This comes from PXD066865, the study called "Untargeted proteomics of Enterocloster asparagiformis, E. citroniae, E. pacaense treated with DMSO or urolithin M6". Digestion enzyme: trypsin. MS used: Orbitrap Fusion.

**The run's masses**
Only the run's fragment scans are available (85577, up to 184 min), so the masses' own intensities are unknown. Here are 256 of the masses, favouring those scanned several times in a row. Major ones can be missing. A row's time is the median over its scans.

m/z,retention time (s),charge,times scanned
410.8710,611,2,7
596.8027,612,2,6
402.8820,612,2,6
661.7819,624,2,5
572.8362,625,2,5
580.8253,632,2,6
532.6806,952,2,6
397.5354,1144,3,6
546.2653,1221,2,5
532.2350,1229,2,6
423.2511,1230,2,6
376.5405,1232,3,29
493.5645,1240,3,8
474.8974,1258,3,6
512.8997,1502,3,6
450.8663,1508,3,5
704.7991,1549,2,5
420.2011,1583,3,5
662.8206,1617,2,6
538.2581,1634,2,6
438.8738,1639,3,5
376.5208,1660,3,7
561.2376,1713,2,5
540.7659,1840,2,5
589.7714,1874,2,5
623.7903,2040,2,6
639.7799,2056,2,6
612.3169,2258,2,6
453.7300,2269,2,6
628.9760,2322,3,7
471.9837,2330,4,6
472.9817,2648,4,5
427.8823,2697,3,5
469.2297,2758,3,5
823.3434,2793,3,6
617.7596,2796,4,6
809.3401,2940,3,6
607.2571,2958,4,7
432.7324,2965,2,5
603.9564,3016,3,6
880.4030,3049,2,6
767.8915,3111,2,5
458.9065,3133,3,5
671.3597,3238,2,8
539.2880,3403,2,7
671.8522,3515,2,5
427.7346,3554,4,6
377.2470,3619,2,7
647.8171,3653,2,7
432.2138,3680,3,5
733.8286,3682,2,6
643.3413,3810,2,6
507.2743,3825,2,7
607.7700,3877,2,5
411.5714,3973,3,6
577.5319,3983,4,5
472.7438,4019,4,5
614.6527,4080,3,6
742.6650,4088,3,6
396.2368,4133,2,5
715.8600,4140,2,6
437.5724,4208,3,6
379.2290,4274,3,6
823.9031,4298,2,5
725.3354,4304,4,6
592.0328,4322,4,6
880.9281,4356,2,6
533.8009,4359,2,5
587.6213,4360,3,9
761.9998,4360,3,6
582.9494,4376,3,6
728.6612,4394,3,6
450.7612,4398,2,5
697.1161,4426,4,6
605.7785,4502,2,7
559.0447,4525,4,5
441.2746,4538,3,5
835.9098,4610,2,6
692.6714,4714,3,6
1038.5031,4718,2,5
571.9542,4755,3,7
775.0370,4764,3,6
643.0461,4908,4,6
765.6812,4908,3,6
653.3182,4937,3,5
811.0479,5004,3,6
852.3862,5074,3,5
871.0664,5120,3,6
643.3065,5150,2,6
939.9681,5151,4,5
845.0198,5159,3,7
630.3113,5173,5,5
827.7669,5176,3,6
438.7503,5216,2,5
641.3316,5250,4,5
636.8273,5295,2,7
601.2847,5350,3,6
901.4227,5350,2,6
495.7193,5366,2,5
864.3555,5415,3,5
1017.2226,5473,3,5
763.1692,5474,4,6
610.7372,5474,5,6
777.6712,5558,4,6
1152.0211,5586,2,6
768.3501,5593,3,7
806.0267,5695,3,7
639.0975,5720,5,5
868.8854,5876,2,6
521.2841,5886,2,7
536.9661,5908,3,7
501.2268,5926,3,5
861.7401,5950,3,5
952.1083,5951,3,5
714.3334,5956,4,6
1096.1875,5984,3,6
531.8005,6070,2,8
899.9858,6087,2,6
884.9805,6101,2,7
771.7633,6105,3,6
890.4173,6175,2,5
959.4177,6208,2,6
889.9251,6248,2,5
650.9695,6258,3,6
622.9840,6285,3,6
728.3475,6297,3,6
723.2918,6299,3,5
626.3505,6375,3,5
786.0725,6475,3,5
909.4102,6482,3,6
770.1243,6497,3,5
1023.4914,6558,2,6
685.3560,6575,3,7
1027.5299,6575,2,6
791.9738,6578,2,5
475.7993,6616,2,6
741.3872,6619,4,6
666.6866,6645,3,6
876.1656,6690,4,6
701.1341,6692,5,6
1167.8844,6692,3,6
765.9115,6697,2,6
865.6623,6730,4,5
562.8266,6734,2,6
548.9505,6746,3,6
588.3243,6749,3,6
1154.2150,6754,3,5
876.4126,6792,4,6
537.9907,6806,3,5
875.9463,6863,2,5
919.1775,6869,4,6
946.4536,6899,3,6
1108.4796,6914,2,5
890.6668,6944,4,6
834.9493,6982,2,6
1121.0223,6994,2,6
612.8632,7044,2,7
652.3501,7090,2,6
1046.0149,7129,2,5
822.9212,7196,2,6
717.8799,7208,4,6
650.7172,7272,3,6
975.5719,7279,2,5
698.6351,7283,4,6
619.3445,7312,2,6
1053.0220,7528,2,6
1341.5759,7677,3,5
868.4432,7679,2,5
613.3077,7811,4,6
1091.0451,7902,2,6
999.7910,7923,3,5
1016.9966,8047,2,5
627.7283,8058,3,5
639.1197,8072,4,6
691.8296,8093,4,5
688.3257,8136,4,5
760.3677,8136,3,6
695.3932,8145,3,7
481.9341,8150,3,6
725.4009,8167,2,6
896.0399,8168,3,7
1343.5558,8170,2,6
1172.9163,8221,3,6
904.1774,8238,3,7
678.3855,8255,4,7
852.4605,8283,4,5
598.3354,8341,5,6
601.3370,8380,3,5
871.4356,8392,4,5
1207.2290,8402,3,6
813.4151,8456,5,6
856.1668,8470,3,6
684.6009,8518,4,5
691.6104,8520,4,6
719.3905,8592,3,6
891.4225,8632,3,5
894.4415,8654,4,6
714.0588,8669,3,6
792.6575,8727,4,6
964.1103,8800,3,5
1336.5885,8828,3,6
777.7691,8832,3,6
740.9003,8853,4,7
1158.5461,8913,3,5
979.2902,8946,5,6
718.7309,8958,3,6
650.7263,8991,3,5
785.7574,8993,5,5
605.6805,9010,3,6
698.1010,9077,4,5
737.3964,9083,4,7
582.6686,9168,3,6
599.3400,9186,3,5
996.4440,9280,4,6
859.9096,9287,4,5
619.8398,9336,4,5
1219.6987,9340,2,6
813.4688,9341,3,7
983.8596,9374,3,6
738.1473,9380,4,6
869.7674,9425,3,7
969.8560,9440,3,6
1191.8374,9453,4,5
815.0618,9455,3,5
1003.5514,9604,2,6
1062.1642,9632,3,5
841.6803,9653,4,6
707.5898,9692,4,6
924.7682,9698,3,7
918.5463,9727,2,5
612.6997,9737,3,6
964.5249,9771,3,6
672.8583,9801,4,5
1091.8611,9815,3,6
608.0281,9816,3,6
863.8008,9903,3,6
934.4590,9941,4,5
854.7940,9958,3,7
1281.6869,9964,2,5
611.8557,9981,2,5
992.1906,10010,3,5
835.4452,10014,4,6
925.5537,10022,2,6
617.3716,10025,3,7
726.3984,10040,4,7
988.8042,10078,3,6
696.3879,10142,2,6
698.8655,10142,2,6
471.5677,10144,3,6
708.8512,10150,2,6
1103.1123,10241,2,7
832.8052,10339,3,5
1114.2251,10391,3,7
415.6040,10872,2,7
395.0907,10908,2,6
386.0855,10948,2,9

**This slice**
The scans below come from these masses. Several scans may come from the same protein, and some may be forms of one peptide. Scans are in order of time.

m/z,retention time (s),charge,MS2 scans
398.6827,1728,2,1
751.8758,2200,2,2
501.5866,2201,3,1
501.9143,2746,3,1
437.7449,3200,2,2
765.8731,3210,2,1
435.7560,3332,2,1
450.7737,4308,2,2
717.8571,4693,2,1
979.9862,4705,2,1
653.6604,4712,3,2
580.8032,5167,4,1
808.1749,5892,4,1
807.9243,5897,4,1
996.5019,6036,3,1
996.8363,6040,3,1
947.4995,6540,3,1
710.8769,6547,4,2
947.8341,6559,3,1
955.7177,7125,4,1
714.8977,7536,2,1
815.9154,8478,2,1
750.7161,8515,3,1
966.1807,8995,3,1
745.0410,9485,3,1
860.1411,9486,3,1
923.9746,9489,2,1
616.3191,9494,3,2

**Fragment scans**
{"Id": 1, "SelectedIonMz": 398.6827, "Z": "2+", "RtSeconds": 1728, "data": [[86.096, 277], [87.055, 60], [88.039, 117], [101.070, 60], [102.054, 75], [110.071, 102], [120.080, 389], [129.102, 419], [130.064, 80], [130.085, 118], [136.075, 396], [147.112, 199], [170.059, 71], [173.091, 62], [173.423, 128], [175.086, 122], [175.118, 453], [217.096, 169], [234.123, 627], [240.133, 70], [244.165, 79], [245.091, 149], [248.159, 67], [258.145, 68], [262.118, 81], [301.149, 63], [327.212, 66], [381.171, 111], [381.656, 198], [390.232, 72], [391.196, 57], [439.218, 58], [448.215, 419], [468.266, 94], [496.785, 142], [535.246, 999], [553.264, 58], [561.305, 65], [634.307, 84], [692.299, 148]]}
Interpreted peaks: {"y_1+ +R": 175.118, "y_3+ +TD": 391.196, "y_4+ +G": 448.215, "y_5+ +S": 535.246, "b_2+ +NF": 262.118, "b_2-NH3+": 245.091, "a_1+": 87.055, "a_2+": 234.123, "immonium D": 88.039, "immonium F": 120.080}
Peptide call: NFSGTDR [leaning, 65%]

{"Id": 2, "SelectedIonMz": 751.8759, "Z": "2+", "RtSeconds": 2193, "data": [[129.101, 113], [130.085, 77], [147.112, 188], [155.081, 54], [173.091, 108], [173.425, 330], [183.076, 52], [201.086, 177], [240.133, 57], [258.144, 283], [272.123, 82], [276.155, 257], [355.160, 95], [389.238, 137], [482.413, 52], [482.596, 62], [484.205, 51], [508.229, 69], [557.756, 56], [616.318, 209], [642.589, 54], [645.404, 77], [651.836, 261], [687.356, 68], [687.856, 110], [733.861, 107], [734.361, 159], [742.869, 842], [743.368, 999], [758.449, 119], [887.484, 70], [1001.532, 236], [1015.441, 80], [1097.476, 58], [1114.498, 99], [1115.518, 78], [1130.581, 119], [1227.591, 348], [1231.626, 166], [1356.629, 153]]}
Interpreted peaks: {"y_1+ +K": 147.112, "y_2+ +E": 276.155, "y_3+ +I": 389.238, "y_6+ +NRV": 758.449, "y_7+ +E": 887.484, "y_8+ +N": 1001.532, "y_9+ +E": 1130.581, "y_10+ +T": 1231.626, "y_10++": 616.318, "y_11++ +A": 651.836, "y_12++ +A": 687.356, "b_2+ +EA": 201.086, "b_3+ +A": 272.123, "b_9+": 1015.441, "b_9++": 508.229, "b_10+ +V": 1114.498, "b_10++": 557.756, "b_11+ +I": 1227.591, "b_12+ +E": 1356.629, "y_1-H2O+": 129.101, "y_1-NH3+": 130.085, "y_2-H2O+": 258.144, "b_2-H2O+": 183.076, "b_4-H2O+": 355.160, "b_5-H2O+": 484.205, "b_10-NH3+": 1097.476, "a_2+": 173.091, "p-H2O++": 742.869, "p-NH3++": 743.368, "y_12++ isotope": 687.856}
Peptide call: EAATENENRVIEK [confident, 99%]

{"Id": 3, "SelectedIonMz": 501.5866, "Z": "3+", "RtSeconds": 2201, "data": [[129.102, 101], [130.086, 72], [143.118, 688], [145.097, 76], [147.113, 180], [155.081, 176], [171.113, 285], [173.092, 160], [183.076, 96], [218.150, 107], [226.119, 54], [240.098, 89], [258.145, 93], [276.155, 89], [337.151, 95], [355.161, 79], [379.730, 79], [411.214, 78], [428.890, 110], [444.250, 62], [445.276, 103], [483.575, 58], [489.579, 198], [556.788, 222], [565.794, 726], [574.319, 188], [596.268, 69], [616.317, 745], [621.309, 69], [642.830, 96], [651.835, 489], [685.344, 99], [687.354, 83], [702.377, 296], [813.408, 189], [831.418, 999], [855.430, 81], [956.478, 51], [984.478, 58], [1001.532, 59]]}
The same neutral mass as scan 2, in a different charge state and at about the same time. The peaks in common include scan 2's y_1+, y_2+, y_8+, y_10++, y_11++ and y_12++.
Interpreted peaks: {"y_1+ +K": 147.113, "y_2+ +E": 276.155, "y_6++": 379.730, "y_7++ +E": 444.250, "y_8+ +N": 1001.532, "y_9++ +E": 565.794, "y_10++ +T": 616.317, "y_10+++": 411.214, "y_11++ +A": 651.835, "y_12++ +A": 687.354, "y_1-H2O+": 129.102, "y_1-NH3+": 130.086, "y_2-H2O+": 258.145, "y_9-H2O++": 556.788, "y_11-H2O++": 642.830, "b_2-H2O+": 183.076, "b_4-H2O+": 355.161, "a_2+": 173.092}
Peptide call: EAATENENRVIEK [confident, 99%]

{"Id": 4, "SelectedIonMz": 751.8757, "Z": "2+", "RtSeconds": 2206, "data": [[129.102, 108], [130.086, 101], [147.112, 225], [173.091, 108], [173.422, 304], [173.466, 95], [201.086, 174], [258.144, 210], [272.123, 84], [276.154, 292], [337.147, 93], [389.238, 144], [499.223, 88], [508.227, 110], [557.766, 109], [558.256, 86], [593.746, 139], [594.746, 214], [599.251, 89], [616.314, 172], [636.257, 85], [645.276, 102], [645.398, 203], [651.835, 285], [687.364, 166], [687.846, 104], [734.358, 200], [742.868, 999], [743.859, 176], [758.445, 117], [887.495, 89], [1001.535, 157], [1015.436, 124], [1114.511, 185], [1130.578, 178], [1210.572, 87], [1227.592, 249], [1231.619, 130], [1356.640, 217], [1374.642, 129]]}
Same precursor as scan 2 and at about the same time. Recurring here: scan 2's y_6+, y_7+, y_8+, y_9+, y_10+, y_10++, y_11++ and y_12++.
Interpreted peaks: {"y_1+ +K": 147.112, "y_2+ +E": 276.154, "y_3+ +I": 389.238, "y_6+ +NRV": 758.445, "y_7+ +E": 887.495, "y_8+ +N": 1001.535, "y_9+ +E": 1130.578, "y_10+ +T": 1231.619, "y_10++": 616.314, "y_11++ +A": 651.835, "y_12++ +A": 687.364, "b_2+ +EA": 201.086, "b_3+ +A": 272.123, "b_9+": 1015.436, "b_9++": 508.227, "b_10+ +V": 1114.511, "b_10++": 557.766, "b_11+ +I": 1227.592, "b_12+ +E": 1356.640, "y_1-H2O+": 129.102, "y_1-NH3+": 130.086, "y_2-H2O+": 258.144, "b_9-H2O++": 499.223, "b_11-NH3+": 1210.572, "a_2+": 173.091, "p-H2O++": 742.868}
Peptide call: EAATENENRVIEK [confident, 99%]

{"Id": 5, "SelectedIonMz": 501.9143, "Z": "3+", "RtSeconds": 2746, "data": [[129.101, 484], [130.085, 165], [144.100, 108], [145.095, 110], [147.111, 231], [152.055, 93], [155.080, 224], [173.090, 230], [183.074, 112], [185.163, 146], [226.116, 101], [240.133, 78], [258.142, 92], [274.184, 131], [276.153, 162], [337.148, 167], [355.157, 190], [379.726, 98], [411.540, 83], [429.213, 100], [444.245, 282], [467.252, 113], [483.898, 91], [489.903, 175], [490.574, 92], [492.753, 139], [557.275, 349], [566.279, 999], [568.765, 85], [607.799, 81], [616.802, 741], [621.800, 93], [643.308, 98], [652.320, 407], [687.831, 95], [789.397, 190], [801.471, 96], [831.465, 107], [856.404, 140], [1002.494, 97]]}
Compared with scan 3, the neutral mass is about 0.98 Da heavier. Recurring here: that scan's y_1+, y_2+, y_6++ and y_7++. Shifted by that mass, divided by the ion's charge: scan 3's y_9++ to 566.279, y_10++ to 616.802, y_10+++ to 411.540, y_11++ to 652.320.
Interpreted peaks: {"y_1+ +K": 147.111, "y_2+ +E": 276.153, "y_6++": 379.726, "y_7++ +E": 444.245, "y_9++ +EN(deam)": 566.279, "y_10++ +T": 616.802, "y_10+++": 411.540, "y_11++ +A": 652.320, "y_1-H2O+": 129.101, "y_1-NH3+": 130.085, "y_2-H2O+": 258.142, "y_8-H2O++": 492.753, "y_9-H2O++": 557.275, "y_10-H2O++": 607.799, "b_2-H2O+": 183.074, "b_4-H2O+": 355.157, "a_2+": 173.090}
Peptide call: EAATEN(deam)ENRVIEK [confident, 98%]

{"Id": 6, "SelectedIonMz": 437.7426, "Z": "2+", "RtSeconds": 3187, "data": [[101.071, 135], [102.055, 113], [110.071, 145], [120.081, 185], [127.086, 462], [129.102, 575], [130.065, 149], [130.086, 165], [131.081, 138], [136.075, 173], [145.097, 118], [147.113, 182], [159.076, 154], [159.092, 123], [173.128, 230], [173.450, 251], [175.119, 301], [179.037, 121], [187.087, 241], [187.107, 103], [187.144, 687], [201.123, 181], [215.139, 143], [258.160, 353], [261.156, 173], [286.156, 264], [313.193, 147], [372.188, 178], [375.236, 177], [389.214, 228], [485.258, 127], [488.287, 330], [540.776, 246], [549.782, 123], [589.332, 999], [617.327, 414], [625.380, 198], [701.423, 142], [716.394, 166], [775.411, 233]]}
Interpreted peaks: {"y_1+ +K": 147.113, "y_3+ +GG": 261.156, "y_4+ +Q": 389.214, "y_5+ +V": 488.287, "y_6+ +T": 589.332, "y_7+ +W": 775.411, "b_2+ +VW": 286.156, "y_1-H2O+": 129.102, "y_1-NH3+": 130.086, "y_2-NH3+": 187.107, "y_4-NH3+": 372.188, "a_2+": 258.160, "immonium Q": 101.071, "immonium W": 159.092}
Peptide call: VWTVQGGK [confident, 99%]

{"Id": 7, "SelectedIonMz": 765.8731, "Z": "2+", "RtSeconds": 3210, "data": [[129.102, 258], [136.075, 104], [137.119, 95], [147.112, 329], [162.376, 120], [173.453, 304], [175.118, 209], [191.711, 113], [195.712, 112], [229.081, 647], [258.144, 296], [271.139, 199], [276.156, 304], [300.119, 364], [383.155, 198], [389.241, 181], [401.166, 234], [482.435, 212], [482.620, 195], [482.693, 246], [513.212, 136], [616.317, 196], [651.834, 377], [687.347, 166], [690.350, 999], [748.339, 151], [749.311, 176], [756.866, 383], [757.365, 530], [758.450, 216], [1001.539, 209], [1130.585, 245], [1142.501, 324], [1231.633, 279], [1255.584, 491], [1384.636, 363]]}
Compared with scan 3, this peptide measures about 27.99 Da heavier. Recurring here: scan 3's y_1+, y_2+, y_8+, y_10++, y_11++ and y_12++.
Interpreted peaks: {"y_1+ +K": 147.112, "y_2+ +E": 276.156, "y_3+ +I": 389.241, "y_6+ +NRV": 758.450, "y_8+ +NE": 1001.539, "y_9+ +E": 1130.585, "y_10+ +T": 1231.633, "y_10++": 616.317, "y_11++ +A": 651.834, "y_12++ +A": 687.347, "b_2+ +(fo)-EA": 229.081, "b_3+ +A": 300.119, "b_4+ +T": 401.166, "b_10+": 1142.501, "b_11+ +I": 1255.584, "b_12+ +E": 1384.636, "y_1-H2O+": 129.102, "y_2-H2O+": 258.144, "b_4-H2O+": 383.155, "b_9-H2O++": 513.212, "p-H2O++": 756.866, "p-NH3++": 757.365}
Peptide call: (fo)-EAATENENRVIEK [fairly confident, 90%]

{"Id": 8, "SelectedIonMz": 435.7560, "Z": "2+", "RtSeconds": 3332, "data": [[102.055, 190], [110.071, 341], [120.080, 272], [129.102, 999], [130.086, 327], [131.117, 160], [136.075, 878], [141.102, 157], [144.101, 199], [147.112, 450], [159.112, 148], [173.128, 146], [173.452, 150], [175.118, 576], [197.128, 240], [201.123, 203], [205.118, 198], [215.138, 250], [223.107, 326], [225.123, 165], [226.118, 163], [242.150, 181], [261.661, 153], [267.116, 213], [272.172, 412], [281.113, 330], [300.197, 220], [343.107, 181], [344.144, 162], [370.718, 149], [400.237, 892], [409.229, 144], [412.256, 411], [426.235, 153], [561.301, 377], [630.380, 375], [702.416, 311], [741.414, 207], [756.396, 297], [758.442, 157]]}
Interpreted peaks: nothing assigned
Peptide call: unidentified

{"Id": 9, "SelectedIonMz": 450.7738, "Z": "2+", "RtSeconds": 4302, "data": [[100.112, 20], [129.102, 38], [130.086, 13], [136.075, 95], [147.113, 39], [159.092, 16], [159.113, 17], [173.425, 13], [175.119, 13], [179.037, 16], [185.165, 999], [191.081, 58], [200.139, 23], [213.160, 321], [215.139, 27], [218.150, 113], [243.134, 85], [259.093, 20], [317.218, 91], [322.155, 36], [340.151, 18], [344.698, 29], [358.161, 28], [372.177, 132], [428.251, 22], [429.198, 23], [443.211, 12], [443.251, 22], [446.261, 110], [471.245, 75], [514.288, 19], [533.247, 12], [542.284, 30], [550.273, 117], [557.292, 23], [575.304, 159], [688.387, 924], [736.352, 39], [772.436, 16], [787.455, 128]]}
Interpreted peaks: {"y_1+ +K": 147.113, "y_2+ +A": 218.150, "y_3+ +V": 317.218, "y_4+ +E": 446.261, "y_5+ +E": 575.304, "y_6+ +L": 688.387, "y_6++": 344.698, "y_7+ +V": 787.455, "b_2+ +LV": 213.160, "y_1-H2O+": 129.102, "y_1-NH3+": 130.086, "y_2-H2O+": 200.139, "y_4-H2O+": 428.251, "y_5-H2O+": 557.292, "a_2+": 185.165, "int. LE-CO": 215.139, "int. LE": 243.134, "int. EE": 259.093, "int. EEV-H2O": 340.151, "int. EEV": 358.161, "int. LEE": 372.177, "int. EEVA": 429.198, "int. VLEE": 471.245}
Peptide call: LVLEEVAK [confident, 99%]

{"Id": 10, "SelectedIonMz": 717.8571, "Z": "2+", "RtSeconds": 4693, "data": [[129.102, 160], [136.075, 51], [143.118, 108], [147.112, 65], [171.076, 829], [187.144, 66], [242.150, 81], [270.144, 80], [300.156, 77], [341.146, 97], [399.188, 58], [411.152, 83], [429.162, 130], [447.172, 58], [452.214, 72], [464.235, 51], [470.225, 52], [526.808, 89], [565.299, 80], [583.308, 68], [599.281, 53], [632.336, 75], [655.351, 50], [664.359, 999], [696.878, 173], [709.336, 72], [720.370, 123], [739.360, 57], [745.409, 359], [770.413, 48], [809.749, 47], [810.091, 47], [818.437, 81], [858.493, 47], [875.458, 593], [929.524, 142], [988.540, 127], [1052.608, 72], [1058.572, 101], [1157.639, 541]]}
Interpreted peaks: {"y_6+": 632.336, "y_8+ +VS": 818.437, "y_9+ +G": 875.458, "y_10+ +L": 988.540, "b_4+": 447.172, "b_4-H2O+": 429.162}
Peptide call: ETDTLGVSSADIAR [fairly confident, 90%]

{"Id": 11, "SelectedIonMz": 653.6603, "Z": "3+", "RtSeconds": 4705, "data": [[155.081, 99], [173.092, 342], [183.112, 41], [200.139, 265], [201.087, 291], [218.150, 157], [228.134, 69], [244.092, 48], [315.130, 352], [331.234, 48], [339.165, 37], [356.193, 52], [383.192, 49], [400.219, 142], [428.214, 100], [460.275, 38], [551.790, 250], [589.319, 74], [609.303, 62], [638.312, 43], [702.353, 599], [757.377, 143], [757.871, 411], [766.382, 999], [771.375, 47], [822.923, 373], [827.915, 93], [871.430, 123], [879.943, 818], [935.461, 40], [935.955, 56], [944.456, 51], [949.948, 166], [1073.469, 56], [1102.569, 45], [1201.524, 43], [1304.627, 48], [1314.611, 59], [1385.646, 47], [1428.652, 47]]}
Interpreted peaks: {"y_2+ +AK": 218.150, "y_3+ +I": 331.234, "y_4+ +E": 460.275, "y_5+ +E": 589.319, "y_9+": 1102.569, "y_9++": 551.790, "y_10++ +D": 609.303, "y_11+ +S": 1304.627, "y_12++ +V": 702.353, "y_13++ +Q": 766.382, "y_14++ +I": 822.923, "y_15++ +N": 879.943, "b_2+ +AE": 201.087, "b_3+ +N": 315.130, "b_4+ +I": 428.214, "y_2-H2O+": 200.139, "y_13-H2O++": 757.377, "y_13-NH3++": 757.871, "y_16-H2O++": 935.461, "y_16-NH3++": 935.955, "b_6-NH3+": 638.312, "a_2+": 173.092, "a_4+": 400.219, "int. NI": 228.134, "int. EN": 244.092, "int. NIQ": 356.193}
Peptide call: AENIQVSDERLDEEIAK [confident, 99%]

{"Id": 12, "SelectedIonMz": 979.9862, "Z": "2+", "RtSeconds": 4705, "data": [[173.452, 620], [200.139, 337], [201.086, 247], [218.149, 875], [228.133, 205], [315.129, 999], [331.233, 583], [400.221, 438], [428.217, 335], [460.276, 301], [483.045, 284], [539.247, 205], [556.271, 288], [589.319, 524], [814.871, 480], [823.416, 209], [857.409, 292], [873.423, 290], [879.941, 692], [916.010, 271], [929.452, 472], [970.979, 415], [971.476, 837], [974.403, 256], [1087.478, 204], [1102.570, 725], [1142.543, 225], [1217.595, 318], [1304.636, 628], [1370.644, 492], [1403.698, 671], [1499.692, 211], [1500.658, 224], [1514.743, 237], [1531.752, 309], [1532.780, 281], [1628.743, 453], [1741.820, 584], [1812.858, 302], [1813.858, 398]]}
Same neutral mass as scan 11, at another charge and at about the same time. Recurring here: that scan's b_4+, y_2+, y_3+, y_4+, y_5+, y_9+, y_11+ and y_15++.
Interpreted peaks: {"y_2+ +AK": 218.149, "y_3+ +I": 331.233, "y_4+ +E": 460.276, "y_5+ +E": 589.319, "y_9+": 1102.570, "y_10+ +D": 1217.595, "y_11+ +S": 1304.636, "y_12+ +V": 1403.698, "y_13+ +Q": 1531.752, "y_15++ +NI": 879.941, "b_2+ +AE": 201.086, "b_3+ +N": 315.129, "b_4+ +I": 428.217, "b_5+ +Q": 556.271, "b_10+": 1142.543, "b_12+ +LD": 1370.644, "b_13+ +E": 1499.692, "b_14+ +E": 1628.743, "b_14++": 814.871, "b_15+ +I": 1741.820, "b_16+ +A": 1812.858, "y_2-H2O+": 200.139, "y_13-NH3+": 1514.743, "b_5-NH3+": 539.247, "a_4+": 400.221, "p-H2O++": 970.979, "p-NH3++": 971.476, "int. NI": 228.133, "b_16+ isotope": 1813.858}
Peptide call: AENIQVSDERLDEEIAK [confident, 99%]

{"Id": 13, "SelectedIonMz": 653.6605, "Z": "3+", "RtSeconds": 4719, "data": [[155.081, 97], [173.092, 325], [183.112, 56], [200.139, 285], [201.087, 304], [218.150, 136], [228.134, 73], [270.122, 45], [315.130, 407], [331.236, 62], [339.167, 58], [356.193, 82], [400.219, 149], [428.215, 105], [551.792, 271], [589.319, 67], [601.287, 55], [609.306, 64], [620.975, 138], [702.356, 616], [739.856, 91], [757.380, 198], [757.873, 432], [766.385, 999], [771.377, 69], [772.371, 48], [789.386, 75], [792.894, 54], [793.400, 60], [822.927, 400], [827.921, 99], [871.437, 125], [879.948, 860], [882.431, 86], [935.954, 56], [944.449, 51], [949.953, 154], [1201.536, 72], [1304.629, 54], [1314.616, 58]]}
The same precursor as scan 11 and at about the same time. The peaks in common include that scan's y_5+, y_9++, y_10++, y_11+, y_12++, y_13++, y_14++ and y_15++.
Interpreted peaks: {"y_2+ +AK": 218.150, "y_3+ +I": 331.236, "y_5+ +EE": 589.319, "y_9++": 551.792, "y_10++ +D": 609.306, "y_11+ +S": 1304.629, "y_12++ +V": 702.356, "y_13++ +Q": 766.385, "y_14++ +I": 822.927, "y_15++ +N": 879.948, "b_2+ +AE": 201.087, "b_3+ +N": 315.130, "b_4+ +I": 428.215, "y_2-H2O+": 200.139, "y_13-H2O++": 757.380, "y_13-NH3++": 757.873, "y_15-NH3++": 871.437, "y_16-NH3++": 935.954, "a_2+": 173.092, "a_4+": 400.219, "int. NI": 228.134, "int. NIQ": 356.193}
Peptide call: AENIQVSDERLDEEIAK [confident, 99%]

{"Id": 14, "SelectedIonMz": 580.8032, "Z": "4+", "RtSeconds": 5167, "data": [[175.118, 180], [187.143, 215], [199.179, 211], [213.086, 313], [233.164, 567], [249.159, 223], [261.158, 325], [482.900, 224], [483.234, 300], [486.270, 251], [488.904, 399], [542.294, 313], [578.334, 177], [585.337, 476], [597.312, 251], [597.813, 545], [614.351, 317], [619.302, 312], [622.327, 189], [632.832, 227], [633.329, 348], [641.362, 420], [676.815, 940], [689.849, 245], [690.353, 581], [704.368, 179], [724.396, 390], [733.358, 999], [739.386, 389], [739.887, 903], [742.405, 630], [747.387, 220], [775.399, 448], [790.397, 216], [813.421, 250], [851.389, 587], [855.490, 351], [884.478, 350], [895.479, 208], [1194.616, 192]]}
Interpreted peaks: {"y_5+": 614.351, "y_10++": 619.302, "y_11++ +D": 676.815, "y_12++ +I": 733.358, "b_6+": 542.294, "b_7+ +V": 641.362, "b_8+ +T": 742.405, "b_9+ +I": 855.490, "b_8-H2O+": 724.396}
Peptide call: KGEIGGVTIIDDYAHHPQEIK [fairly confident, 90%]

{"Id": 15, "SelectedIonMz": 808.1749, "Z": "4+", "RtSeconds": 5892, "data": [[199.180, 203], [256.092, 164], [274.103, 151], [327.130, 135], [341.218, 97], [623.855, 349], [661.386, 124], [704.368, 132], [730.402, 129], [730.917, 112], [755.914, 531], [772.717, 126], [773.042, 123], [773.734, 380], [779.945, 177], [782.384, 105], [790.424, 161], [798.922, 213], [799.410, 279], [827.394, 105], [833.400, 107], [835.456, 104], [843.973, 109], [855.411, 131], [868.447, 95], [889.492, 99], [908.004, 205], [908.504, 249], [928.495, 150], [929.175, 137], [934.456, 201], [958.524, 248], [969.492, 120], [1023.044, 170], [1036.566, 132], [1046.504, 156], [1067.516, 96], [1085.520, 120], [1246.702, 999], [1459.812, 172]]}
Interpreted peaks: {"y_6+": 661.386, "y_7+ +E": 790.424, "y_8+ +V": 889.492, "y_9+ +F": 1036.566, "y_11+ +PL": 1246.702, "y_11++": 623.855, "y_13+ +NV": 1459.812, "y_13++": 730.402, "y_14++ +V": 779.945, "y_15++ +Q": 843.973, "y_17++ +GA": 908.004, "y_18++ +T": 958.524, "y_19++ +E": 1023.044, "y_27+++": 928.495, "b_3+ +GDT": 274.103, "b_12+": 1085.520, "y_15-NH3++": 835.456, "b_3-H2O+": 256.092, "b_4-H2O+": 327.130, "b_12-H2O+": 1067.516, "b_18-NH3++": 827.394, "y_17++ isotope": 908.504}
Peptide call: GDTATGANKPATVETGAQVNVPLFVETGDKIK via the M+1 peak [fairly confident, 90%]

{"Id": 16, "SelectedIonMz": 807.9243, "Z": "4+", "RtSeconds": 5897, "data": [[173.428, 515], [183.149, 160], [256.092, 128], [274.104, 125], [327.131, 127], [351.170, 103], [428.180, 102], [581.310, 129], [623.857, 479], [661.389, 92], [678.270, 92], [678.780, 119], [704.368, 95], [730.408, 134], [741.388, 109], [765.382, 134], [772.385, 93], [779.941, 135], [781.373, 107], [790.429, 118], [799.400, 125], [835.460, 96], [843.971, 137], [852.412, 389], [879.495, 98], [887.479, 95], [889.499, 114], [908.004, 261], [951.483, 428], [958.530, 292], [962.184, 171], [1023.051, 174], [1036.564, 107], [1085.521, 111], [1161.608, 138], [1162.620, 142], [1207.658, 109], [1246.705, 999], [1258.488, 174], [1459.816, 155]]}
Interpreted peaks: {"y_6+": 661.389, "y_7+ +E": 790.429, "y_8+ +V": 889.499, "y_9+ +F": 1036.564, "y_11+ +PL": 1246.705, "y_11++": 623.857, "y_13+ +NV": 1459.816, "y_13++": 730.408, "y_14++ +V": 779.941, "y_15++ +Q": 843.971, "y_16++ +A": 879.495, "y_17++ +G": 908.004, "y_18++ +T": 958.530, "y_19++ +E": 1023.051, "y_28+++": 962.184, "b_3+ +GDT": 274.104, "b_12+": 1085.521, "y_15-NH3++": 835.460, "b_3-H2O+": 256.092, "b_4-H2O+": 327.131, "b_5-H2O+": 428.180}
Peptide call: GDTATGANKPATVETGAQVNVPLFVETGDKIK [fairly confident, 90%]
Probably mixed in: AAASESYGYNEDPIVSSDVIGM(ox)K/3 at m/z 807.04, with y_3+ 351.170, y_7+ 765.382, y_8+ 852.412, y_9+ 951.483, b_12+ 1258.488

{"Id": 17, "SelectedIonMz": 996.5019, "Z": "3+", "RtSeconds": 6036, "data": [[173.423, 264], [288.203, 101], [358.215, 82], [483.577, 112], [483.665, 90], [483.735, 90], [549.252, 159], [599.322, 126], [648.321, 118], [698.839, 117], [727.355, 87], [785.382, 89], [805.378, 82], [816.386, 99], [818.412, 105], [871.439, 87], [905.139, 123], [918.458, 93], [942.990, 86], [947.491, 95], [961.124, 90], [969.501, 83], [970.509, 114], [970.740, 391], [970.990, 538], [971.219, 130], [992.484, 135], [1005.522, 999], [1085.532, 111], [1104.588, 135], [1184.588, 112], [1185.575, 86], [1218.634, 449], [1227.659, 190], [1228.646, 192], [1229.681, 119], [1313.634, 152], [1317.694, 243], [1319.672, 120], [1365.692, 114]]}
Compared with scan 16, the neutral mass is about 241.18 Da lighter. Recurring here: scan 16's b_12+. Moved by the same mass: that scan's y_7+ to 549.252 (y_5+ here), y_8+ to 648.321 (y_6+ here), y_11+ to 1005.522 (y_9+ here), y_13+ to 1218.634 (y_11+ here).
Interpreted peaks: {"y_5+": 549.252, "y_6+ +V": 648.321, "y_9+ +PLF": 1005.522, "y_10+ +V": 1104.588, "y_11+ +N": 1218.634, "y_12+ +V": 1317.694, "b_9+": 816.386, "b_12+ +PAT": 1085.532, "b_13+ +V": 1184.588, "b_14+ +E": 1313.634, "y_18-H2O++": 942.990, "b_11-H2O++": 483.735, "b_15-H2O++": 698.839, "b_16-H2O++": 727.355, "int. PLF": 358.215}
Peptide call: GDTATGANKPATVETGAQVNVPLFVETGDK [fairly confident, 90%]

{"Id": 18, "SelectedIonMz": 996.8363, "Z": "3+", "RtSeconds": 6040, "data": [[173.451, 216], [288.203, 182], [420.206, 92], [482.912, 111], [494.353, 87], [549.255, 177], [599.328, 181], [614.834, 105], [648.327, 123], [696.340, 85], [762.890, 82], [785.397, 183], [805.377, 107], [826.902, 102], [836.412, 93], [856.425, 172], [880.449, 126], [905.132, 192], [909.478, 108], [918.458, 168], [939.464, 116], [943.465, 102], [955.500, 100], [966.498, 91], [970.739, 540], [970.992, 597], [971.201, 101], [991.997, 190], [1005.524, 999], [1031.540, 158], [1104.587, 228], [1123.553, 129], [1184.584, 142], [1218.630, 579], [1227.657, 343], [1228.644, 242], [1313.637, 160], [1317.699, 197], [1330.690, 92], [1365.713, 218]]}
Interpreted peaks: {"y_4+": 420.206, "y_5+ +E": 549.255, "y_6+ +V": 648.327, "y_9+ +PLF": 1005.524, "y_10+ +V": 1104.587, "y_11+ +N": 1218.630, "y_12+ +V": 1317.699, "b_13+": 1184.584, "b_14+ +E": 1313.637, "b_21++": 991.997, "y_18-NH3++": 943.465, "b_18-H2O++": 826.902}
Peptide call: GDTATGANKPATVETGAQVNVPLFVETGDK via the M+1 peak [fairly confident, 90%]

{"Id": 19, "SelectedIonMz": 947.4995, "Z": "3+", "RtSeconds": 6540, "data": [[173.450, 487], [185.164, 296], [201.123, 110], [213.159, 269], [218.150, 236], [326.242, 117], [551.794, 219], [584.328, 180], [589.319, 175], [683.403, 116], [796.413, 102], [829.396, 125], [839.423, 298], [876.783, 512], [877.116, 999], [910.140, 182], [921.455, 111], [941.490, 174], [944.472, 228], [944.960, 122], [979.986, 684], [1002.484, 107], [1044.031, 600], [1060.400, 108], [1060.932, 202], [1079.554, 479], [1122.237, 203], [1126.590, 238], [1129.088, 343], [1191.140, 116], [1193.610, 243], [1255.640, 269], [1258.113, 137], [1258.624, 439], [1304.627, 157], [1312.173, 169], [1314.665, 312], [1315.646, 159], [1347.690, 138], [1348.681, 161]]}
Compared with scan 13, the neutral mass is about 881.52 Da heavier. The peaks in common include scan 13's y_2+, y_5+, y_9++ and y_11+.
Interpreted peaks: {"y_2+ +AK": 218.150, "y_5+ +EEI": 589.319, "y_9++": 551.794, "y_11+ +SD": 1304.627, "y_16++": 944.472, "y_17++ +A": 979.986, "y_18++ +K": 1044.031, "y_19++ +A": 1079.554, "y_20++ +V": 1129.088, "y_21++ +E": 1193.610, "y_22++ +E": 1258.113, "y_23++ +L": 1314.665, "y_23+++": 876.783, "b_2+ +LV": 213.159, "b_3+ +L": 326.242, "b_5+ +EE": 584.328, "b_6+ +V": 683.403, "b_20++": 1126.590, "b_22++ +EE": 1255.640, "b_23++ +I": 1312.173, "b_24++ +A": 1347.690, "y_2-NH3+": 201.123, "a_2+": 185.164, "p-H2O+++": 941.490, "y_23+++ isotope": 877.116}
Peptide call: LVLEEVAKAENIQVSDERLDEEIAK [confident, 99%]

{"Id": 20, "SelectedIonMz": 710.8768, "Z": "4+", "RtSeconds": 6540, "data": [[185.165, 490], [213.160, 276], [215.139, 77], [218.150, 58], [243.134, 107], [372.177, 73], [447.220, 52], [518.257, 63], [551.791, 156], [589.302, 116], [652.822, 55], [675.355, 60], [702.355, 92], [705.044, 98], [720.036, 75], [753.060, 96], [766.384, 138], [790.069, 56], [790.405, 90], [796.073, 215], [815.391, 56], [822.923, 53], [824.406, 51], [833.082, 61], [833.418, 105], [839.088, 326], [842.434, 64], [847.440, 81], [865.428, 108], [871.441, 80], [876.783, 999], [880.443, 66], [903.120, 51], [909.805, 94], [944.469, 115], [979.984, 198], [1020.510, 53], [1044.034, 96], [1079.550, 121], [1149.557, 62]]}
Same neutral mass as scan 19, in a different charge state and at about the same time. Shared peaks include scan 19's b_2+, y_2+, y_9++, y_16++, y_17++, y_18++, y_19++ and y_23+++.
Interpreted peaks: {"y_2+ +AK": 218.150, "y_9++": 551.791, "y_11++ +SD": 652.822, "y_12++ +V": 702.355, "y_13++ +Q": 766.384, "y_14++ +I": 822.923, "y_16++ +EN": 944.469, "y_17++ +A": 979.984, "y_18++ +K": 1044.034, "y_19++ +A": 1079.550, "y_19+++": 720.036, "y_20+++ +V": 753.060, "y_21+++ +E": 796.073, "y_22+++ +E": 839.088, "y_23+++ +L": 876.783, "y_24+++ +V": 909.805, "b_2+ +LV": 213.160, "b_18+++": 675.355, "y_15-NH3++": 871.441, "a_2+": 185.165, "int. LE-CO": 215.139, "int. LE": 243.134, "int. LEE": 372.177}
Peptide call: LVLEEVAKAENIQVSDERLDEEIAK [confident, 99%]

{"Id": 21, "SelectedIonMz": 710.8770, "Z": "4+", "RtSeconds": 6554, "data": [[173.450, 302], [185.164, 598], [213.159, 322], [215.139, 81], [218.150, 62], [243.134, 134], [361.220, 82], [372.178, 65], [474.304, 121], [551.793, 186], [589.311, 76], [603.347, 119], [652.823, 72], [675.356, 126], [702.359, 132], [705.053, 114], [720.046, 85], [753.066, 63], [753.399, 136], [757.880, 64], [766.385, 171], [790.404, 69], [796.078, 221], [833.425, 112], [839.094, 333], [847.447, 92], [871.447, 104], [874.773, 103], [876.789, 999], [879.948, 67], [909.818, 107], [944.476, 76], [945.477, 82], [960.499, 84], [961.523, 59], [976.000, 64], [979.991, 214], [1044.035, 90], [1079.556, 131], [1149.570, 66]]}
Same precursor as scan 20 and at about the same time. The peaks in common include that scan's y_18++, y_19++, y_19+++, y_20+++, y_21+++, y_22+++, y_23+++ and y_24+++.
Interpreted peaks: {"y_2+ +AK": 218.150, "y_5+ +EEI": 589.311, "y_9++": 551.793, "y_11++ +SD": 652.823, "y_12++ +V": 702.359, "y_13++ +Q": 766.385, "y_15++ +NI": 879.948, "y_16++ +E": 944.476, "y_17++ +A": 979.991, "y_18++ +K": 1044.035, "y_19++ +A": 1079.556, "y_19+++": 720.046, "y_20+++ +V": 753.066, "y_21+++ +E": 796.078, "y_22+++ +E": 839.094, "y_23+++ +L": 876.789, "y_24+++ +V": 909.818, "b_2+ +LV": 213.159, "b_18+++": 675.356, "y_13-NH3++": 757.880, "y_15-NH3++": 871.447, "a_2+": 185.164, "int. LE-CO": 215.139, "int. LE": 243.134, "int. LEE": 372.178, "y_20+++ isotope": 753.399}
Peptide call: LVLEEVAKAENIQVSDERLDEEIAK [confident, 99%]

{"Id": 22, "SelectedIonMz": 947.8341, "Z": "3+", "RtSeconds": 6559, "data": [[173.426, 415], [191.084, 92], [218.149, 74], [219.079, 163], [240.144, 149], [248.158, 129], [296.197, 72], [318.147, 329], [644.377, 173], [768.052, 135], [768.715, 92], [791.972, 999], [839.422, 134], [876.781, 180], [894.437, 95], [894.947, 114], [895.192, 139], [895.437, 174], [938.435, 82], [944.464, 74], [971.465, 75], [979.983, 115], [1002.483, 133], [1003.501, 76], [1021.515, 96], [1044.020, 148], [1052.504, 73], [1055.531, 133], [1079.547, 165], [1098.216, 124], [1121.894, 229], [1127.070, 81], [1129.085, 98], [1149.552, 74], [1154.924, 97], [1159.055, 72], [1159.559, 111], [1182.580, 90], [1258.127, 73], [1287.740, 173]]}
Interpreted peaks: {"y_2+ +AK": 218.149, "y_16++": 944.464, "y_17++ +A": 979.983, "y_19++ +AK": 1079.547, "y_20++ +V": 1129.085, "y_22++ +EE": 1258.127, "y_23+++ +L": 876.781, "y_17-NH3++": 971.465}
Peptide call: LVLEEVAKAENIQVSDERLDEEIAK via the M+1 peak [fairly confident, 90%]

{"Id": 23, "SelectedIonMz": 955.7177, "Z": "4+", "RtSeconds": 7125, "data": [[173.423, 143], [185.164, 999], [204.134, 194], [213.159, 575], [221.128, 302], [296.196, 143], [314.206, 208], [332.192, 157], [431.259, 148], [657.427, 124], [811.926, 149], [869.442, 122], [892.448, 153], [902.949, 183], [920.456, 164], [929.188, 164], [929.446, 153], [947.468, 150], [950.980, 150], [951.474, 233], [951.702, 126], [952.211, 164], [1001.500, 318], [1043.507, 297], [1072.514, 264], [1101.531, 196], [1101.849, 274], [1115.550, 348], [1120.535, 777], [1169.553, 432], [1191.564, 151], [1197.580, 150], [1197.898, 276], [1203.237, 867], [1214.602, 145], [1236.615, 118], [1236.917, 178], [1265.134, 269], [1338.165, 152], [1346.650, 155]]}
Interpreted peaks: {"y_2+ +GK": 204.134, "y_3+ +Q": 332.192, "y_4+ +V": 431.259, "y_6+ +LI": 657.427, "y_14++": 811.926, "y_15++ +D": 869.442, "y_16++ +Y": 950.980, "y_17++ +T": 1001.500, "y_21++": 1214.602, "y_22++ +T": 1265.134, "y_23++ +Y": 1346.650, "y_27+++": 1043.507, "y_28+++ +S": 1072.514, "y_29+++ +S": 1101.531, "y_30+++ +G": 1120.535, "y_31+++ +F": 1169.553, "y_32+++ +T": 1203.237, "b_2+ +IV": 213.159, "b_3+ +T": 314.206, "y_23-NH3++": 1338.165, "b_3-H2O+": 296.196, "a_2+": 185.164, "y_16++ isotope": 951.474}
Peptide call: IVTFGSSPDSHYTAQNITYDEFARPSYDLIVQGK [confident, 99%]

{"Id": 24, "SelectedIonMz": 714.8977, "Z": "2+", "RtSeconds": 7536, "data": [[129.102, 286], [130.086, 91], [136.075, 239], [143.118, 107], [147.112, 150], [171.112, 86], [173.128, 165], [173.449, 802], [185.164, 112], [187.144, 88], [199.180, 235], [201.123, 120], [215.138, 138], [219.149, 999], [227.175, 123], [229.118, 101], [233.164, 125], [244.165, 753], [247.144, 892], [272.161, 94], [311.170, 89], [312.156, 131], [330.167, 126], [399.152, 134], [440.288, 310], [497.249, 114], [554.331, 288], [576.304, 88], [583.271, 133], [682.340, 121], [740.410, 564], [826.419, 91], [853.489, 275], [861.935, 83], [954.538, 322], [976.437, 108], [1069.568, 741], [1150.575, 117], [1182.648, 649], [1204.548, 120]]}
Interpreted peaks: {"y_1+ +K": 147.112, "y_2+ +P": 244.165, "y_4+ +PV": 440.288, "y_5+ +N": 554.331, "y_6+ +W": 740.410, "y_7+ +L": 853.489, "y_8+ +T": 954.538, "y_9+ +D": 1069.568, "y_10+ +I": 1182.648, "b_2+ +VF": 247.144, "b_5+ +IDT": 576.304, "y_1-H2O+": 129.102, "y_1-NH3+": 130.086, "a_2+": 219.149, "int. TL-CO": 187.144, "int. ID-CO": 201.123, "int. TL": 215.138, "int. ID": 229.118, "int. NPV": 311.170, "int. IDT-H2O": 312.156, "int. IDT": 330.167, "int. WNPV": 497.249}
Peptide call: VFIDTLWNPVPK [confident, 99%]

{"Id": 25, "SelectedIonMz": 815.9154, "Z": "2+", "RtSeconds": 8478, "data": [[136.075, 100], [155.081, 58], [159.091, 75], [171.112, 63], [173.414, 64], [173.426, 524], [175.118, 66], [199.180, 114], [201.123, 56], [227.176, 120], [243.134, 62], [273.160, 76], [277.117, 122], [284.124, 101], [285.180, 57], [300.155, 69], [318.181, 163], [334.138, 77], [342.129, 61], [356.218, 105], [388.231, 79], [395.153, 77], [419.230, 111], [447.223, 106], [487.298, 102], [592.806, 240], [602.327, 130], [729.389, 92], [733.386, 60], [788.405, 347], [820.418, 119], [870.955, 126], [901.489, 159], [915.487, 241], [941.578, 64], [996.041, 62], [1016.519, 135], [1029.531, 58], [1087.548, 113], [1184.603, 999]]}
Interpreted peaks: {"y_1+ +R": 175.118, "y_3+ +VN": 388.231, "y_4+ +V": 487.298, "y_5+ +D": 602.327, "y_6+ +W": 788.405, "y_7+ +I": 901.489, "y_8+ +D": 1016.519, "y_9+ +A": 1087.548, "y_10+ +P": 1184.603, "y_10++": 592.806, "b_2+ +LG": 171.112, "b_3+ +F": 318.181, "b_4+ +E": 447.223, "a_4+": 419.230, "int. FE": 277.117, "int. PAD": 284.124, "int. ADI": 300.155, "int. GFE": 334.138, "immonium W": 159.091}
Peptide call: LGFEPADIWDVVNR [confident, 99%]

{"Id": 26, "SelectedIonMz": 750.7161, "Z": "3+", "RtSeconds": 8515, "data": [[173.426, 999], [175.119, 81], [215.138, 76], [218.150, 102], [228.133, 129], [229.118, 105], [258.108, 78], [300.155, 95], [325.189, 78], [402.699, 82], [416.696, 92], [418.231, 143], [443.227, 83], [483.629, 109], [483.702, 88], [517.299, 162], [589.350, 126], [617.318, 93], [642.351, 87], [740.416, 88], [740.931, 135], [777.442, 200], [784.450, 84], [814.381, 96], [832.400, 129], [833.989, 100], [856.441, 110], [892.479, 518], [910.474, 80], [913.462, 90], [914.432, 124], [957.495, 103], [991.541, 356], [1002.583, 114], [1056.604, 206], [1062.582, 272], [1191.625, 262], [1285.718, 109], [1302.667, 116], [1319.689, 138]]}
Interpreted peaks: {"y_2+ +AK": 218.150, "y_4+ +AE": 418.231, "y_5+ +V": 517.299, "y_7+ +FL": 777.442, "y_8+ +D": 892.479, "y_9+ +V": 991.541, "y_10+ +A": 1062.582, "y_11+ +E": 1191.625, "y_12+ +Q": 1319.689, "b_7+": 832.400, "b_7++": 416.696, "y_12-NH3+": 1302.667, "b_7-H2O+": 814.381, "b_8-NH3+": 914.432, "int. VQ": 228.133, "int. DL": 229.118, "int. QE": 258.108, "int. DLA": 300.155}
Peptide call: QM(ox)KEDLAVQEAVDFLVAEAK [confident, 99%]

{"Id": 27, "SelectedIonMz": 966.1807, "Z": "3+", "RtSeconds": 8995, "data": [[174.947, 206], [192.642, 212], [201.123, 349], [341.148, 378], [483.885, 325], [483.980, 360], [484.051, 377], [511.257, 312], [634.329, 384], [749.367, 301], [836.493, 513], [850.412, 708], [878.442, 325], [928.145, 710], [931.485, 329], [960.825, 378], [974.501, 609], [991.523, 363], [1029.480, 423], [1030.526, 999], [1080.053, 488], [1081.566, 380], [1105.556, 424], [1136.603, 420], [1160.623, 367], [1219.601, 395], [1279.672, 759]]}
Interpreted peaks: {"y_5+": 634.329, "y_6+ +D": 749.367, "y_7+ +T": 850.412, "y_10+ +QQI": 1219.601, "y_18++": 1030.526, "y_19++ +V": 1080.053, "y_20++ +L": 1136.603, "b_5+": 511.257, "b_8+ +LLV": 836.493, "int. PQD": 341.148}
Peptide call: LPQDGLLVINSGIENLQQITDGLKC[+58.0055]R via the M+1 peak [fairly confident, 90%]

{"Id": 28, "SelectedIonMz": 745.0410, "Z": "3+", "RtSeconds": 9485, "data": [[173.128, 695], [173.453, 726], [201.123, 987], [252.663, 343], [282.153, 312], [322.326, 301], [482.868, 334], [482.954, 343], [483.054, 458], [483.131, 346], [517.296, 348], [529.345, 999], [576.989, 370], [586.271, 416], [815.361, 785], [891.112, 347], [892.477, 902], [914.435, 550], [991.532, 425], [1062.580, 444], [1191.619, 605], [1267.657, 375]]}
Compared with scan 26, the neutral mass is about 17.03 Da lighter. Shared peaks include that scan's y_5+, y_8+, y_9+, y_10+ and y_11+. Moved by the same mass: scan 26's b_7+ to 815.361.
Interpreted peaks: {"y_5+": 517.296, "y_8+ +DFL": 892.477, "y_9+ +V": 991.532, "y_10+ +A": 1062.580, "y_11+ +E": 1191.619, "b_7+": 815.361, "b_8+ +V": 914.435, "b_10++ +QE": 586.271, "y_2-NH3+": 201.123}
Peptide call: (pyro)-QM(ox)KEDLAVQEAVDFLVAEAK [fairly confident, 90%]

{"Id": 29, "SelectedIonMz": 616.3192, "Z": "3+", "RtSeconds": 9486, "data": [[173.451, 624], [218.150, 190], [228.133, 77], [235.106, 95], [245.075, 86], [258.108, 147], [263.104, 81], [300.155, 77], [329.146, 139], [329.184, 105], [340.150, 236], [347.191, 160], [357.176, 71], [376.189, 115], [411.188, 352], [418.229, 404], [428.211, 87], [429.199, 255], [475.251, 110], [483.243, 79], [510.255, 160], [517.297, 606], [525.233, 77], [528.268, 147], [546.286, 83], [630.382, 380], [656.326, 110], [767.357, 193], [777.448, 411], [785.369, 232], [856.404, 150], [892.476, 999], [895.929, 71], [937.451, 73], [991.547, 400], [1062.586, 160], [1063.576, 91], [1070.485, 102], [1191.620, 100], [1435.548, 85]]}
Relative to scan 26, this peptide measures about 403.19 Da lighter. The peaks in common include scan 26's y_2+, y_4+, y_5+, y_7+, y_8+, y_9+, y_10+ and y_11+. Moved by the same mass: that scan's b_7+ to 429.199 (b_4+ here).
Interpreted peaks: {"y_2+ +AK": 218.150, "y_3+ +E": 347.191, "y_4+ +A": 418.229, "y_5+ +V": 517.297, "y_6+ +L": 630.382, "y_7+ +F": 777.448, "y_8+ +D": 892.476, "y_9+ +V": 991.547, "y_10+ +A": 1062.586, "y_11+ +E": 1191.620, "b_2+ +ED": 245.075, "b_4+ +LA": 429.199, "b_5+ +V": 528.268, "b_6+ +Q": 656.326, "b_7+ +E": 785.369, "b_8+ +A": 856.404, "b_10+ +VD": 1070.485, "y_3-H2O+": 329.184, "b_3-H2O+": 340.150, "b_4-H2O+": 411.188, "b_5-H2O+": 510.255, "b_7-H2O+": 767.357, "b_9-H2O+": 937.451, "int. VQ": 228.133, "int. DF-CO": 235.106, "int. QE": 258.108, "int. DF": 263.104, "int. DLA": 300.155, "int. QEA": 329.146, "int. VQE": 357.176, "int. DFL": 376.189, "int. AVQE": 428.211, "int. VDFL": 475.251}
Peptide call: EDLAVQEAVDFLVAEAK [confident, 99%]

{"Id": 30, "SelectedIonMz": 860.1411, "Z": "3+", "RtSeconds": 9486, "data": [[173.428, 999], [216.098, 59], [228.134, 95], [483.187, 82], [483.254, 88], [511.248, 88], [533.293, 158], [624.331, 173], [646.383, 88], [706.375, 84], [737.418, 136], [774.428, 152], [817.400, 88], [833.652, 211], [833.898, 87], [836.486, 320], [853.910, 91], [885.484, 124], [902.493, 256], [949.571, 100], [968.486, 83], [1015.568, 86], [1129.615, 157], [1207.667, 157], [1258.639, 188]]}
Interpreted peaks: {"y_5+": 533.293, "y_6+ +I": 646.383, "y_7+ +Q": 774.428, "y_8+ +Q": 902.493, "y_9+ +L": 1015.568, "y_10+ +N": 1129.615, "y_11+ +E": 1258.639, "b_5+": 511.248, "b_6+ +L": 624.331, "b_7+ +L": 737.418, "b_8+ +V": 836.486, "b_9+ +I": 949.571, "b_12+ +NSG": 1207.667, "y_8-NH3+": 885.484, "y_13-NH3++": 706.375, "a_5+": 483.254, "int. IN": 228.134}
Peptide call: LPQDGLLVINSGIENLQQITDGLK [confident, 99%]

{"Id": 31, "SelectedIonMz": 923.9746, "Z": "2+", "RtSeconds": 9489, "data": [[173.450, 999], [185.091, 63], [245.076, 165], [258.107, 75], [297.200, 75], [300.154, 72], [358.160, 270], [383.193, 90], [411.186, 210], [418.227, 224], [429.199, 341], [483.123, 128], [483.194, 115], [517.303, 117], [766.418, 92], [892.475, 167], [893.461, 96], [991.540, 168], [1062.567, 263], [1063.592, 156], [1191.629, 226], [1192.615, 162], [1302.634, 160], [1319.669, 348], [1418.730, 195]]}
The same neutral mass as scan 29, at another charge and at about the same time. The peaks in common include scan 29's b_2+, b_4+, y_4+, y_5+, y_8+, y_9+, y_10+ and y_11+.
Interpreted peaks: {"y_4+": 418.227, "y_5+ +V": 517.303, "y_8+ +DFL": 892.475, "y_9+ +V": 991.540, "y_10+ +A": 1062.567, "y_11+ +E": 1191.629, "y_12+ +Q": 1319.669, "y_13+ +V": 1418.730, "b_2+ +ED": 245.076, "b_3+ +L": 358.160, "b_4+ +A": 429.199, "y_12-NH3+": 1302.634, "b_4-H2O+": 411.186, "int. QE": 258.107, "int. DLA": 300.154}
Peptide call: EDLAVQEAVDFLVAEAK [confident, 99%]

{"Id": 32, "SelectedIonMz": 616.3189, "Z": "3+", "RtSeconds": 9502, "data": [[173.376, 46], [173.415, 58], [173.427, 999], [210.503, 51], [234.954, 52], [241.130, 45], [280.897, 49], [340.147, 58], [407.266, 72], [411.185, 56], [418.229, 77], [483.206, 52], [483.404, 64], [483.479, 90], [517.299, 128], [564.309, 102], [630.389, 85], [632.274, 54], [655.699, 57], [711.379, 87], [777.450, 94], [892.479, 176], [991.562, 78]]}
The same neutral mass as scan 31, in a different charge state and at about the same time. Recurring here: scan 31's y_4+, y_5+, y_8+ and y_9+.
Interpreted peaks: {"y_4+": 418.229, "y_5+ +V": 517.299, "y_6+ +L": 630.389, "y_7+ +F": 777.450, "y_8+ +D": 892.479, "y_9+ +V": 991.562, "b_3-H2O+": 340.147, "b_4-H2O+": 411.185}
Peptide call: EDLAVQEAVDFLVAEAK [fairly confident, 90%]

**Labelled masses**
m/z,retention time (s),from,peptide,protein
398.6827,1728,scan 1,NFSGTDR (uncertain),"murC, if the peptide is right"
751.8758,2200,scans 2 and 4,EAATENENRVIEK,tig
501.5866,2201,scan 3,EAATENENRVIEK,tig
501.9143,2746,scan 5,EAATEN(deam)ENRVIEK,tig
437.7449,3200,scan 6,VWTVQGGK,"Glycosyl hydrolase, family 18 (C0CT26)"
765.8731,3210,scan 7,(fo)-EAATENENRVIEK,tig
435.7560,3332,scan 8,not assigned,-
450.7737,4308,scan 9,LVLEEVAK,tig
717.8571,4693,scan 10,ETDTLGVSSADIAR,murC
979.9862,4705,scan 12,AENIQVSDERLDEEIAK,tig
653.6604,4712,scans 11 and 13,AENIQVSDERLDEEIAK,tig
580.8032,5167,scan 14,KGEIGGVTIIDDYAHHPQEIK,murC
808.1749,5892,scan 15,GDTATGANKPATVETGAQVNVPLFVETGDKIK via the M+1 peak,efp
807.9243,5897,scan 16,GDTATGANKPATVETGAQVNVPLFVETGDKIK,efp
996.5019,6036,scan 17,GDTATGANKPATVETGAQVNVPLFVETGDK,efp
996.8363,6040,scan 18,GDTATGANKPATVETGAQVNVPLFVETGDK via the M+1 peak,efp
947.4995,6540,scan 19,LVLEEVAKAENIQVSDERLDEEIAK,tig
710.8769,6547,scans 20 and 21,LVLEEVAKAENIQVSDERLDEEIAK,tig
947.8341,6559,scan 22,LVLEEVAKAENIQVSDERLDEEIAK via the M+1 peak,tig
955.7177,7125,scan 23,IVTFGSSPDSHYTAQNITYDEFARPSYDLIVQGK,murC
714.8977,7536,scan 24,VFIDTLWNPVPK,"Glycosyl hydrolase, family 18 (C0CT26)"
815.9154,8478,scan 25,LGFEPADIWDVVNR,"Glycosyl hydrolase, family 18 (C0CT26)"
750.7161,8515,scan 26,QM(ox)KEDLAVQEAVDFLVAEAK,tig
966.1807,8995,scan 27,LPQDGLLVINSGIENLQQITDGLKC[+58.0055]R via the M+1 peak,murC
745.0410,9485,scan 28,(pyro)-QM(ox)KEDLAVQEAVDFLVAEAK,tig
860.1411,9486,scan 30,LPQDGLLVINSGIENLQQITDGLK,murC
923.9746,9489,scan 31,EDLAVQEAVDFLVAEAK,tig
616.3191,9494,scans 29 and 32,EDLAVQEAVDFLVAEAK,tig

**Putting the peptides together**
- Scans 2, 3, 4, 5, 7, 9, 11, 12, 13, 19, 20, 21, 22, 26, 28, 29, 31 and 32: 6 peptides of Trigger factor (tig, A0A3E2VFI7, Enterocloster citroniae). These scans cover residues 282-294, 360-384 and 407-426 of its 428 residues.
- Scans 6, 24 and 25: 3 peptides of Glycosyl hydrolase, family 18 (CLOSTASPAR_00121, C0CT26, [Clostridium] asparagiforme). These scans cover residues 156-167, 465-472 and 544-557 of its 560 residues.
- Scans 10, 14, 23, 27 and 30: 5 peptides of UDP-N-acetylmuramate--L-alanine ligase (murC, C0CZ14, [Clostridium] asparagiforme). These scans cover residues 215-274, 326-346 and 399-412 of its 462 residues. Scan 1 may belong here too.
- Scans 15, 16, 17 and 18: 2 peptides of Elongation factor P (efp, C0D2Z5, [Clostridium] asparagiforme). These scans cover residues 142-173 of its 185 residues.